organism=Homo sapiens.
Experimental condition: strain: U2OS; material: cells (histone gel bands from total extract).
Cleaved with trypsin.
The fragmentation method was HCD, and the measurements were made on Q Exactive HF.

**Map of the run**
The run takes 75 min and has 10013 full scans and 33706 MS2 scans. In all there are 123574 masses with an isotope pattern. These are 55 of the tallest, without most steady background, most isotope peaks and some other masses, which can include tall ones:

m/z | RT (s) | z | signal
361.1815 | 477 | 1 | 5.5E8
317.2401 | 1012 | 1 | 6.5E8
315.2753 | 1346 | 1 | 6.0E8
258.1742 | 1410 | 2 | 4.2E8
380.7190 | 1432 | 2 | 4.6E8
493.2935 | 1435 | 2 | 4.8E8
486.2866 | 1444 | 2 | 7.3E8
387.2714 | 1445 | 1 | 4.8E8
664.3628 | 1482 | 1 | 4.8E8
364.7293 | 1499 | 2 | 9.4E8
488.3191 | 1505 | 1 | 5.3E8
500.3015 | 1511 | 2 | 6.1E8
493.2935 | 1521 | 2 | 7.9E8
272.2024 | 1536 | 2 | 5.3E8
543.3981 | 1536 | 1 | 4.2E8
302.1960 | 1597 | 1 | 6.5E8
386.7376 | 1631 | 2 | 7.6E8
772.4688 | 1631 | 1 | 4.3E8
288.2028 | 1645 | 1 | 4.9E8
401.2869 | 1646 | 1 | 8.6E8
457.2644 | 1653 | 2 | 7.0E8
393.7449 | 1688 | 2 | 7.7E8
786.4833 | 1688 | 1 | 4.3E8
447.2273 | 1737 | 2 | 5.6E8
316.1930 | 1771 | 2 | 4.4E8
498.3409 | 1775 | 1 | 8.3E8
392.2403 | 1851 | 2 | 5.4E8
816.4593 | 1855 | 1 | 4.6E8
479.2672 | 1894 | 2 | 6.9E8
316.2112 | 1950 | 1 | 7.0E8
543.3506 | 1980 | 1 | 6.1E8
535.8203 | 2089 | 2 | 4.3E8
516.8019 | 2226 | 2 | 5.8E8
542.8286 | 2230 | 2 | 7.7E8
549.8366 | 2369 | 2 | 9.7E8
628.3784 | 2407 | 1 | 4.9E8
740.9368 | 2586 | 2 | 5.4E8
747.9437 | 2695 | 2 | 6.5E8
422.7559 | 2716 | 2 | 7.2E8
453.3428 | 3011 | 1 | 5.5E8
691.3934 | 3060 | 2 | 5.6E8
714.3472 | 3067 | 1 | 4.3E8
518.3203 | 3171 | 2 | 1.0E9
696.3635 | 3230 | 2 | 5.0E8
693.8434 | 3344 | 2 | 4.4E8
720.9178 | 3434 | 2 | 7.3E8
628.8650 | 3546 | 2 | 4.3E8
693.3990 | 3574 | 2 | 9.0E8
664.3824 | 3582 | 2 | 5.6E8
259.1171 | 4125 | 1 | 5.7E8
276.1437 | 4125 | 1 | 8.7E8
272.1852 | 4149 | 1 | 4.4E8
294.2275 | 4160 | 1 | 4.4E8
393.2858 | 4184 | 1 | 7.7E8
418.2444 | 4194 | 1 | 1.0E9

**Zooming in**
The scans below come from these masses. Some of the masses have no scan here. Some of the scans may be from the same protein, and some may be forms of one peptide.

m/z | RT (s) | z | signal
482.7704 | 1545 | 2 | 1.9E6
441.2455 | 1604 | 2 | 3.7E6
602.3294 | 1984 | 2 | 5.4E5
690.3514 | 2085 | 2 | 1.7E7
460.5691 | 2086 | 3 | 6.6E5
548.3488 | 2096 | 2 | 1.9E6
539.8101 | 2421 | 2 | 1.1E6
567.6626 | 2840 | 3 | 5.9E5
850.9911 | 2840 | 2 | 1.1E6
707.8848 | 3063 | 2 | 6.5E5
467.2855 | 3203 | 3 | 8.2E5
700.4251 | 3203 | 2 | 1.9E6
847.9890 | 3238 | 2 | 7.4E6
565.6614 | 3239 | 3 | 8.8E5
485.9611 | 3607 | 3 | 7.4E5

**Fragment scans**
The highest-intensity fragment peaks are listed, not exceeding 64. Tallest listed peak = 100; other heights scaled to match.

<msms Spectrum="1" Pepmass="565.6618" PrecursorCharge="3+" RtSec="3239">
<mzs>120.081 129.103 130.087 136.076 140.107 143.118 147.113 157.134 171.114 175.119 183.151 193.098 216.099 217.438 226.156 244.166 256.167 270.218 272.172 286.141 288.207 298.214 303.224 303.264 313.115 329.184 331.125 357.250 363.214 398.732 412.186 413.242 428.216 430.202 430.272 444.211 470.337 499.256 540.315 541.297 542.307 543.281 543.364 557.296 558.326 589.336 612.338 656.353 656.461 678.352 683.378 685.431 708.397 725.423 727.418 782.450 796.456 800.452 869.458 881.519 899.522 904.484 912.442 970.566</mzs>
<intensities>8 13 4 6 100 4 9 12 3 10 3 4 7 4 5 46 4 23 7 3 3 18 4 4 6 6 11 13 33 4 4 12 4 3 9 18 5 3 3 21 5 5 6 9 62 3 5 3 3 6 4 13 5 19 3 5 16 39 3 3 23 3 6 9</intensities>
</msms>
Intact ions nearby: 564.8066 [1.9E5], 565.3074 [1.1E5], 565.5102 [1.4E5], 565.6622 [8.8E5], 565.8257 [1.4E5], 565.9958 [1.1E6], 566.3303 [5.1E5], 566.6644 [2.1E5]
Putative peptide: K(prop)IDQK(prop)AVDSQILPK (0.85) or (prop)-KIDQK(prop)AVDSQILPK (0.05)
The site of the modification is ambiguous.
From: Large ribosomal subunit protein eL6 (RPL6, Q02878)
Peak assignments (best match): 129.10 -> y1-H2O | 130.09 -> y1-NH3 | 143.12 -> internal AV-CO | 147.11 -> y1 | 157.13 -> a1 | 171.11 -> internal AV | 216.10 -> internal SQ | 226.16 -> y2-H2O | 244.17 -> y2 | 256.17 -> internal K(prop)A | 270.22 -> a2 | 286.14 -> internal AVD | 298.21 -> b2 | 313.12 -> internal DSQ-H2O | 329.18 -> internal SQI | 331.13 -> internal DSQ | 357.25 -> y3 | 363.21 -> b5^2 | 398.73 -> b6^2 | 413.24 -> b3 | 428.22 -> internal DQK(prop) | 444.21 -> internal DSQI | 470.34 -> y4 | 499.26 -> internal DQK(prop)A | 541.30 -> b4 | 685.43 -> y6 | 708.40 -> b5-NH3 | 725.42 -> b5 | 782.45 -> y7-H2O | 796.46 -> b6 | 800.45 -> y7 | 881.52 -> y8-H2O | 899.52 -> y8 | 970.57 -> y9

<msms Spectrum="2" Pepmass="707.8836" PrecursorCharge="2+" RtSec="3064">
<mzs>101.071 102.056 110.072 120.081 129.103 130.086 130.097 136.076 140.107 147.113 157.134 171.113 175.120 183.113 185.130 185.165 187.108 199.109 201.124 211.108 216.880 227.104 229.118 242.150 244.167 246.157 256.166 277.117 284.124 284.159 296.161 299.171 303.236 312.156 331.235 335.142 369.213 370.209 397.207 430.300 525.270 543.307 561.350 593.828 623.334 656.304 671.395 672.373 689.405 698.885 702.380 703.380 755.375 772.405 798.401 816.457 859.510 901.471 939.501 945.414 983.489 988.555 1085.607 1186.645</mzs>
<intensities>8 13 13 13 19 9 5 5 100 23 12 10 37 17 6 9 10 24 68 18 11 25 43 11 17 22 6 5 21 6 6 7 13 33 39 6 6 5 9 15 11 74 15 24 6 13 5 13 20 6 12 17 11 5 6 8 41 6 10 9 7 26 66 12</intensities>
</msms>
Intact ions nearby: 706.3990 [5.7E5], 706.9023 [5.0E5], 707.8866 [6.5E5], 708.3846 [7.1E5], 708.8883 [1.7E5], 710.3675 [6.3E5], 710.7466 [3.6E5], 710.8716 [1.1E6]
Putative peptide: EVTPEGLQMVK(prop)K (0.90)
From: Bifunctional phosphoribosylaminoimidazole carboxylase/phosphoribosylaminoimidazole succinocarboxamide synthetase (PAICS, P22234)
Peak assignments: 101.07 -> imm Q | 102.06 -> a1 | 129.10 -> y1-H2O | 130.09 -> y1-NH3 | 147.11 -> y1 | 171.11 -> internal GL | 199.11 -> internal TP | 201.12 -> a2 | 211.11 -> b2-H2O | 227.10 -> internal PE | 229.12 -> b2 | 242.15 -> internal LQ | 284.12 -> internal PEG | 299.17 -> internal GLQ | 312.16 -> b3-H2O | 331.24 -> y2 | 397.21 -> internal PEGL | 430.30 -> y3 | 525.27 -> internal PEGLQ | 543.31 -> y9^2 | 561.35 -> y4 | 593.83 -> y10^2 | 672.37 -> y5-NH3 | 689.41 -> y5 | 698.89 -> prec-H2O^2 | 859.51 -> y7 | 988.56 -> y8 | 1085.61 -> y9 | 1186.65 -> y10

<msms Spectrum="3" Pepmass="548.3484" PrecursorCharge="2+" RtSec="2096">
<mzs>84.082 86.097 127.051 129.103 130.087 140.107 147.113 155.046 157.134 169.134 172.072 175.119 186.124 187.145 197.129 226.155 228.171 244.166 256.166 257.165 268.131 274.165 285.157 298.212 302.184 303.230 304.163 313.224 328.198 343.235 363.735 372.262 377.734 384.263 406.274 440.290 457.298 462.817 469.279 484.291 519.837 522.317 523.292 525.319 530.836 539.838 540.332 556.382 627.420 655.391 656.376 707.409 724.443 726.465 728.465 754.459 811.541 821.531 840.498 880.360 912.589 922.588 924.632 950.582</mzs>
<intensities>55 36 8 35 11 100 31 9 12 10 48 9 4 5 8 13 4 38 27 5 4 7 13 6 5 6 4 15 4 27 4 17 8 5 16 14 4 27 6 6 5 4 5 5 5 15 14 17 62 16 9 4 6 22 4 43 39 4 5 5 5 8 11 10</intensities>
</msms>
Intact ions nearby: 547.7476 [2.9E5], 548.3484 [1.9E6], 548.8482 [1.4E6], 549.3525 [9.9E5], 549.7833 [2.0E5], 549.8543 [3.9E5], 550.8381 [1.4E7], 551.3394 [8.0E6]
Putative peptide: GNLK(prop)AK(prop)KPK (0.90)
From: Large ribosomal subunit protein eL6 (RPL6, Q02878)
Peak assignments: 84.08 -> imm K-NH3 | 86.10 -> imm L/I | 129.10 -> y1-H2O | 130.09 -> y1-NH3 | 147.11 -> y1 | 155.05 -> b2-NH3 | 172.07 -> b2 | 226.16 -> y2-H2O | 228.17 -> internal K(prop)A-CO | 244.17 -> y2 | 256.17 -> internal K(prop)A | 257.17 -> a3 | 268.13 -> b3-NH3 | 285.16 -> b3 | 298.21 -> internal LK(prop) | 313.22 -> internal K(prop)K | 372.26 -> y3 | 384.26 -> internal AK(prop)K | 406.27 -> y6^2 | 440.29 -> internal K(prop)AK(prop) | 462.82 -> y7^2 | 469.28 -> b4 | 519.84 -> y8^2 | 523.29 -> b5-NH3 | 539.84 -> prec-NH3^2 | 556.38 -> y4 | 627.42 -> y5 | 707.41 -> b6-NH3 | 724.44 -> b6 | 811.54 -> y6 | 924.63 -> y7

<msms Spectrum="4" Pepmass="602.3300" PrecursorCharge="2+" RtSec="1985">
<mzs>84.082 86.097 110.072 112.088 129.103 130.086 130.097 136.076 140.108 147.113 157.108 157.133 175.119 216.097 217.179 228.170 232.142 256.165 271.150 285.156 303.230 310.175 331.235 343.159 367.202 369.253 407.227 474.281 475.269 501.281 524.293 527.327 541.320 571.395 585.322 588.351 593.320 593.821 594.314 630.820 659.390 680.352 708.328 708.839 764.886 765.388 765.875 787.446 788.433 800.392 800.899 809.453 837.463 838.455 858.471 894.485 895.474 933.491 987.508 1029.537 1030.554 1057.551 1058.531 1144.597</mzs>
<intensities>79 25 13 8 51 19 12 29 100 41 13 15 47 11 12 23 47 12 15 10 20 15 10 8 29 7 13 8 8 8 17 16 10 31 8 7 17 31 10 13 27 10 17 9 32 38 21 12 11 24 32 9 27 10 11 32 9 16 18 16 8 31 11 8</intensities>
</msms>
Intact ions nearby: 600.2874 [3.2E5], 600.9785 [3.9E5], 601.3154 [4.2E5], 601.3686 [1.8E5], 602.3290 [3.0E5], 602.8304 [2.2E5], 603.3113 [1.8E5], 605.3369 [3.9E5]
Putative peptide: RNPGVK(prop)EGYK (0.90)
From: Bifunctional phosphoribosylaminoimidazole carboxylase/phosphoribosylaminoimidazole succinocarboxamide synthetase (PAICS, P22234)
Peak assignments: 84.08 -> imm K-NH3 | 112.09 -> imm R-NH3 | 129.10 -> y1-H2O | 130.09 -> y1-NH3 | 136.08 -> imm Y | 147.11 -> y1 | 271.15 -> b2 | 310.18 -> y2 | 367.20 -> y3 | 524.29 -> b5 | 593.32 -> prec-H2O^2 | 593.82 -> prec-NH3^2 | 680.35 -> y5 | 837.46 -> b7 | 894.49 -> b8 | 933.49 -> y8 | 1029.54 -> y9-H2O | 1057.55 -> b9

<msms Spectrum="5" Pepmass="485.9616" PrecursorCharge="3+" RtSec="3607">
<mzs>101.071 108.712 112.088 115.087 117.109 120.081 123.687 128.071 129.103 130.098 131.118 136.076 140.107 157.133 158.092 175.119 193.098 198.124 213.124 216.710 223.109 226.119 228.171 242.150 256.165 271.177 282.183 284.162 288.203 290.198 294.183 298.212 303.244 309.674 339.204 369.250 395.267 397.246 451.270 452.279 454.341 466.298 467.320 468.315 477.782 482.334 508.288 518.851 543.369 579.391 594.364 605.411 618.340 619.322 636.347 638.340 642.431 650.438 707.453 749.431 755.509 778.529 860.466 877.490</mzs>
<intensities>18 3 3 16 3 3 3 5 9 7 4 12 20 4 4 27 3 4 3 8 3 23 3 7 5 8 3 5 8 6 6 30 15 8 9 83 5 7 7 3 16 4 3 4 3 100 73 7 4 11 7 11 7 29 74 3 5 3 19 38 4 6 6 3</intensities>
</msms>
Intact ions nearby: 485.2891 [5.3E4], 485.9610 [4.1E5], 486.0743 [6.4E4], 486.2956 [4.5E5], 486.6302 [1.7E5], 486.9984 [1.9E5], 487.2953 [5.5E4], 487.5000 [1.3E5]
Putative peptide: IK(prop)AIPQLQGYLR (0.80)
From: Large ribosomal subunit protein eL6 (RPL6, Q02878), if the peptide is right
Peak assignments: 101.07 -> imm Q | 112.09 -> imm R-NH3 | 136.08 -> imm Y | 158.09 -> y1-NH3 | 175.12 -> y1 | 198.12 -> internal PQ-CO | 226.12 -> internal PQ | 228.17 -> internal K(prop)A-CO | 242.15 -> internal QL | 256.17 -> internal K(prop)A | 271.18 -> y2-NH3 | 282.18 -> internal AIP | 288.20 -> y2 | 290.20 -> b5^2 | 298.21 -> b2 | 339.20 -> internal IPQ | 369.25 -> b3 | 451.27 -> y3 | 454.34 -> a4 | 482.33 -> b4 | 508.29 -> y4 | 579.39 -> b5 | 619.32 -> y5-NH3 | 636.35 -> y5 | 749.43 -> y6 | 860.47 -> y7-NH3 | 877.49 -> y7

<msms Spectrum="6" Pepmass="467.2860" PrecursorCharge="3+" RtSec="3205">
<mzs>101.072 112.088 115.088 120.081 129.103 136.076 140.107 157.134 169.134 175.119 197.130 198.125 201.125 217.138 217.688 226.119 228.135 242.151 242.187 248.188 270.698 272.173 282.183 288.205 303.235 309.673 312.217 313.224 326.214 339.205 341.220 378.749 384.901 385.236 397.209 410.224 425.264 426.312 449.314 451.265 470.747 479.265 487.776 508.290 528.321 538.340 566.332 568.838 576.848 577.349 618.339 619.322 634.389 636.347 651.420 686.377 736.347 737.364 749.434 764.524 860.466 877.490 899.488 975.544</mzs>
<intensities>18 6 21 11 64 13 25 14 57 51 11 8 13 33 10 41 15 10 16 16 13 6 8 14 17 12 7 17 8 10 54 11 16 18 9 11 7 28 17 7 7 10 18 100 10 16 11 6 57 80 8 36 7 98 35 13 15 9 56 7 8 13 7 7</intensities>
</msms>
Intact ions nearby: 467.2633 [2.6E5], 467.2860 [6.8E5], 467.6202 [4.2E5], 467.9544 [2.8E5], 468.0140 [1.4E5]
Putative peptide: IKAIPQLQGYLR (0.99)
From: Large ribosomal subunit protein eL6 (RPL6, Q02878)
Peak assignments: 101.07 -> imm Q | 112.09 -> imm R-NH3 | 136.08 -> imm Y | 175.12 -> y1 | 242.19 -> b2 | 282.18 -> internal AIP | 288.21 -> y2 | 313.22 -> b3 | 326.21 -> b6^2 | 339.21 -> internal IPQ | 426.31 -> b4 | 451.27 -> y3 | 479.27 -> y8-NH3^2 | 487.78 -> y8^2 | 508.29 -> y4 | 619.32 -> y5-NH3 | 634.39 -> b6-NH3 | 636.35 -> y5 | 651.42 -> b6 | 749.43 -> y6 | 860.47 -> y7-NH3 | 877.49 -> y7

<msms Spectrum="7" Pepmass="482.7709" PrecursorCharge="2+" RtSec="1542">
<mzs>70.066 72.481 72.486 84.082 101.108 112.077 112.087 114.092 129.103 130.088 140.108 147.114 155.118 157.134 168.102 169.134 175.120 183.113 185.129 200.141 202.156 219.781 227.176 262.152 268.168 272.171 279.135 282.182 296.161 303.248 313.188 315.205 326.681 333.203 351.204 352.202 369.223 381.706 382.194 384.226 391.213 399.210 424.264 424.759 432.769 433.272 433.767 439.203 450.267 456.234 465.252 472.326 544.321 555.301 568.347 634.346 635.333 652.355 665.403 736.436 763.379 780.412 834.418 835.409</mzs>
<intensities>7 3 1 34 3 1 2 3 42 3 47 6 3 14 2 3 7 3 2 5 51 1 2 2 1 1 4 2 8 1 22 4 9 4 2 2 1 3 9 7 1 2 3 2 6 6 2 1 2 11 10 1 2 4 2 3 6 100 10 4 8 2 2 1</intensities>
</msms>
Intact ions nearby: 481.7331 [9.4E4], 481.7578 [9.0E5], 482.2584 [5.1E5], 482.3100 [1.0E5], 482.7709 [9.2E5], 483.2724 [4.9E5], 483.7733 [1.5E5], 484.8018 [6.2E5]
Putative peptide: K(prop)QPVGHSR (0.80) or (prop)-KQPVGHSR (0.10)
The site of the modification is ambiguous.
From: ATP synthase mitochondrial F1 complex assembly factor 1 (ATPAF1, Q5TC12)
Peak assignments (best match): 70.07 -> imm P | 112.09 -> imm R-NH3 | 157.13 -> a1 | 175.12 -> y1 | 262.15 -> y2 | 296.16 -> b2-NH3 | 313.19 -> b2 | 326.68 -> y6^2 | 352.20 -> b6^2 | 381.71 -> y7-H2O^2 | 382.19 -> y7-NH3^2 | 391.21 -> internal PVGH | 399.21 -> y3 | 439.20 -> y4-NH3 | 456.23 -> y4 | 555.30 -> y5 | 634.35 -> y6-H2O | 635.33 -> y6-NH3 | 652.36 -> y6 | 780.41 -> y7

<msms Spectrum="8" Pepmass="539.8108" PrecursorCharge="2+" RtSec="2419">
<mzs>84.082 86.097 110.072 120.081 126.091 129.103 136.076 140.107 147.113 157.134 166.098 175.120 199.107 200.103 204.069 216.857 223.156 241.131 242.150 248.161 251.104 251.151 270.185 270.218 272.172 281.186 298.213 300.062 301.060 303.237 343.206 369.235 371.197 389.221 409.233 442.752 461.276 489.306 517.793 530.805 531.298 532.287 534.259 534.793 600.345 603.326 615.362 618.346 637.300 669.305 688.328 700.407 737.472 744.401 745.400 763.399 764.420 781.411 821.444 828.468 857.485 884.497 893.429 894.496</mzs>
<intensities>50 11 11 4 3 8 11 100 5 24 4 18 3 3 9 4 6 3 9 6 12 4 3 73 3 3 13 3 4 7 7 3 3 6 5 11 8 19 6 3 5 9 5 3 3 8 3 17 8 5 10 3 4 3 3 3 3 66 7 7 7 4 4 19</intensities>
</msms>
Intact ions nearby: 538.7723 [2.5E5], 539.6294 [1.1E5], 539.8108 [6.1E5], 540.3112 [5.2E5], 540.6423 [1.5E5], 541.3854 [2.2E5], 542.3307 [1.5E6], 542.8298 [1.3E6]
Putative peptide: K(prop)LYEGK(prop)TK (0.90)
From: Bifunctional phosphoribosylaminoimidazole carboxylase/phosphoribosylaminoimidazole succinocarboxamide synthetase (PAICS, P22234)
Peak assignments: 84.08 -> imm K-NH3 | 86.10 -> imm L/I | 129.10 -> y1-H2O | 136.08 -> imm Y | 147.11 -> y1 | 157.13 -> a1 | 242.15 -> internal GK(prop) | 248.16 -> y2 | 270.22 -> a2 | 281.19 -> b2-NH3 | 298.21 -> b2 | 371.20 -> internal EGK(prop) | 461.28 -> b3 | 489.31 -> y4 | 530.81 -> prec-H2O^2 | 531.30 -> prec-NH3^2 | 534.26 -> internal YEGK(prop) | 618.35 -> y5 | 763.40 -> y6-H2O | 781.41 -> y6 | 894.50 -> y7

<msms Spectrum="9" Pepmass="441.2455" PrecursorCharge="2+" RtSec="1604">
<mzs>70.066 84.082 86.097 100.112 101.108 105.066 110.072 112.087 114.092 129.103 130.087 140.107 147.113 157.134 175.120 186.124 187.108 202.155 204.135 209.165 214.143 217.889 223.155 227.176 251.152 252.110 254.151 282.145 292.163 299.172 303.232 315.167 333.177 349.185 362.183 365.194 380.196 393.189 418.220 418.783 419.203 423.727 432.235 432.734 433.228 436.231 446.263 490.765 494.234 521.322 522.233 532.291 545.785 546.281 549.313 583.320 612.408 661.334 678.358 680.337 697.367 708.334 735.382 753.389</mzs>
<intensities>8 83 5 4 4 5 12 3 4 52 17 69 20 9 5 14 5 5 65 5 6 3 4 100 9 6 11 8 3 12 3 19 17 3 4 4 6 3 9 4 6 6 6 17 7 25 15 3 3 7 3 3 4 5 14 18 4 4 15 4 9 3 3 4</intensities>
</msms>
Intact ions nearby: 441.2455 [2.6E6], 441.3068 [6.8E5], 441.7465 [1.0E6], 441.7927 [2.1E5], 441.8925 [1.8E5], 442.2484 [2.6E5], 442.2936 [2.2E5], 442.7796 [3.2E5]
Putative peptide: K(prop)NHLEGK (0.70) or (prop)-KNHLEGK (0.20)
The site of the modification is ambiguous.
From: Bifunctional phosphoribosylaminoimidazole carboxylase/phosphoribosylaminoimidazole succinocarboxamide synthetase (PAICS, P22234)
Peak assignments (best match): 84.08 -> imm K-NH3 | 86.10 -> imm L/I | 101.11 -> imm K | 110.07 -> imm H | 129.10 -> y1-H2O | 130.09 -> y1-NH3 | 147.11 -> y1 | 157.13 -> a1 | 186.12 -> y2-H2O | 187.11 -> y2-NH3 | 204.14 -> y2 | 223.16 -> internal HL-CO | 251.15 -> internal HL | 252.11 -> internal NH | 282.15 -> b2-NH3 | 292.16 -> y5^2 | 299.17 -> b2 | 315.17 -> y3-H2O | 333.18 -> y3 | 349.19 -> y6^2 | 362.18 -> internal HLE-H2O | 365.19 -> internal NHL | 380.20 -> internal HLE | 418.22 -> b3-H2O | 419.20 -> b3-NH3 | 432.73 -> prec-NH3^2 | 436.23 -> b3 | 446.26 -> y4 | 494.23 -> internal NHLE | 521.32 -> a4 | 532.29 -> b4-NH3 | 549.31 -> b4 | 583.32 -> y5 | 661.33 -> b5-NH3 | 678.36 -> b5 | 680.34 -> y6-NH3 | 697.37 -> y6 | 735.38 -> b6

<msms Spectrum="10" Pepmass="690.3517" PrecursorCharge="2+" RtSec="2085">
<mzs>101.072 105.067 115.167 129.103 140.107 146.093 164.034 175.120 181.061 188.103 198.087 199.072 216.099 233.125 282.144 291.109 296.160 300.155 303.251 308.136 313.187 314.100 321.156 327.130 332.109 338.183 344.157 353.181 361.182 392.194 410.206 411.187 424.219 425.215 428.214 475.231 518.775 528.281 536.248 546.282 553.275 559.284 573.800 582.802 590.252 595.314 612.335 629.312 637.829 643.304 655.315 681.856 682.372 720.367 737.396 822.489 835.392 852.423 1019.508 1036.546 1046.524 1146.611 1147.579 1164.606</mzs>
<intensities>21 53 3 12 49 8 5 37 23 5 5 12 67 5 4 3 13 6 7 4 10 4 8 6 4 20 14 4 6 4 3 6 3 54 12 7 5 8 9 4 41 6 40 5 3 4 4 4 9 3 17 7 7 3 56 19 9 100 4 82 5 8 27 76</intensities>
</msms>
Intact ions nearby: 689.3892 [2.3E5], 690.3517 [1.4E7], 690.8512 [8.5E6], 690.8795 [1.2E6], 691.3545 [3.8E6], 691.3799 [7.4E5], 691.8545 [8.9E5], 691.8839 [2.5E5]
Putative peptide: SQQK(prop)DK(prop)QSYR (0.90)
From: Bifunctional phosphoribosylaminoimidazole carboxylase/phosphoribosylaminoimidazole succinocarboxamide synthetase (PAICS, P22234)
Peak assignments: 101.07 -> imm Q | 175.12 -> y1 | 188.10 -> a2 | 198.09 -> b2-H2O | 199.07 -> b2-NH3 | 216.10 -> b2 | 300.16 -> internal K(prop)D | 313.19 -> internal QK(prop) | 321.16 -> y2-NH3 | 327.13 -> b3-NH3 | 338.18 -> y2 | 344.16 -> b3 | 425.22 -> y3 | 428.21 -> internal QK(prop)D | 518.78 -> y7^2 | 528.28 -> b4 | 536.25 -> y4-NH3 | 553.28 -> y4 | 573.80 -> y8-H2O^2 | 582.80 -> y8^2 | 612.34 -> internal QK(prop)DK(prop) | 637.83 -> y9-H2O^2 | 643.30 -> b5 | 720.37 -> y5-NH3 | 737.40 -> y5 | 835.39 -> y6-NH3 | 852.42 -> y6 | 1036.55 -> y7 | 1147.58 -> y8-NH3 | 1164.61 -> y8

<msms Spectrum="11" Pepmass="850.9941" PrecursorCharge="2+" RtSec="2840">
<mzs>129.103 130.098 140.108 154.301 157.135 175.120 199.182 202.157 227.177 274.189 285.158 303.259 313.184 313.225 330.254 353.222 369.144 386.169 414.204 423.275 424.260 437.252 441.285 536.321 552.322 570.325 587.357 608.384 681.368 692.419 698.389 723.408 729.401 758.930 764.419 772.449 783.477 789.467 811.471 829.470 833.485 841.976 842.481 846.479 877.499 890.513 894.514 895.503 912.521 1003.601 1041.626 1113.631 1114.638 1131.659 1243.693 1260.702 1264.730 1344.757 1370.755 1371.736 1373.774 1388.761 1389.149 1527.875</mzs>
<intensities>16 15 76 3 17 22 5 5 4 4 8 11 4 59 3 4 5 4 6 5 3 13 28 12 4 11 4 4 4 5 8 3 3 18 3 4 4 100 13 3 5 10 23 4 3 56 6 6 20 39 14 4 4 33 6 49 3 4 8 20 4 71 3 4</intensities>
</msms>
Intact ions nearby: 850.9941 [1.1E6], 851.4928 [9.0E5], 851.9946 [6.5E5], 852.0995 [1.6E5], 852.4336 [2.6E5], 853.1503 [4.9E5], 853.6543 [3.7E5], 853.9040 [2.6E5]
Putative peptide: K(prop)KQEQLTPGVVYVR (0.85)
From: MKI67 FHA domain-interacting nucleolar phosphoprotein (NIFK, Q9BYG3)
Peak assignments: 157.14 -> a1 | 175.12 -> y1 | 274.19 -> y2 | 313.23 -> b2 | 353.22 -> internal PGVV | 386.17 -> internal QEQ | 423.28 -> b3-H2O | 424.26 -> b3-NH3 | 437.25 -> y3 | 441.29 -> b3 | 536.32 -> y4 | 552.32 -> b4-H2O | 570.33 -> b4 | 692.42 -> y6 | 698.39 -> b5 | 758.93 -> y13^2 | 783.48 -> a6 | 789.47 -> y7 | 811.47 -> b6 | 842.48 -> prec-NH3^2 | 890.51 -> y8 | 894.51 -> b7-H2O | 895.50 -> b7-NH3 | 912.52 -> b7 | 1003.60 -> y9 | 1114.64 -> y10-NH3 | 1131.66 -> y10 | 1260.70 -> y11 | 1264.73 -> b11 | 1370.76 -> y12-H2O | 1371.74 -> y12-NH3 | 1388.76 -> y12

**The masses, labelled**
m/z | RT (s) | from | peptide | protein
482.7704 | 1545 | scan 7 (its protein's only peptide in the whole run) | K(prop)QPVGHSR (site uncertain) | ATPAF1 (rests on one peptide)
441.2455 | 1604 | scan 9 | K(prop)NHLEGK (site uncertain) | PAICS
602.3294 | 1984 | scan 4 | RNPGVK(prop)EGYK | PAICS
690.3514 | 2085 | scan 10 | SQQK(prop)DK(prop)QSYR | PAICS
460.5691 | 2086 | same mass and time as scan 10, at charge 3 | SQQK(prop)DK(prop)QSYR | PAICS
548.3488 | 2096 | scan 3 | GNLK(prop)AK(prop)KPK | RPL6
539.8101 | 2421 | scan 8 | K(prop)LYEGK(prop)TK | PAICS
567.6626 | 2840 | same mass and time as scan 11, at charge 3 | K(prop)KQEQLTPGVVYVR | NIFK
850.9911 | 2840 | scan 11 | K(prop)KQEQLTPGVVYVR | NIFK
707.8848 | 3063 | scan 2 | EVTPEGLQMVK(prop)K | PAICS
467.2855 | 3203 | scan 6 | IKAIPQLQGYLR | RPL6
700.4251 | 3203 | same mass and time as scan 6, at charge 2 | IKAIPQLQGYLR | RPL6
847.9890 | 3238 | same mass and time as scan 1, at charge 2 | K(prop)IDQK(prop)AVDSQILPK (site uncertain) | RPL6
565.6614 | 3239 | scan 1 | K(prop)IDQK(prop)AVDSQILPK (site uncertain) | RPL6
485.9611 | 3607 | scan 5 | IK(prop)AIPQLQGYLR (uncertain) | RPL6, if the peptide is right

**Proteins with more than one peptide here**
- Scans 1, 3 and 6: 3 peptides of Large ribosomal subunit protein eL6 (RPL6, Q02878). These scans cover residues 30-38 and 247-272 of its 288 residues. Scan 5 may belong here too.
- Scans 2, 4, 8, 9 and 10: 5 peptides of Bifunctional phosphoribosylaminoimidazole carboxylase/phosphoribosylaminoimidazole succinocarboxamide synthetase (PAICS, P22234). These scans cover residues 12-19, 47-53, 111-120, 223-232 and 236-247 of its 425 residues.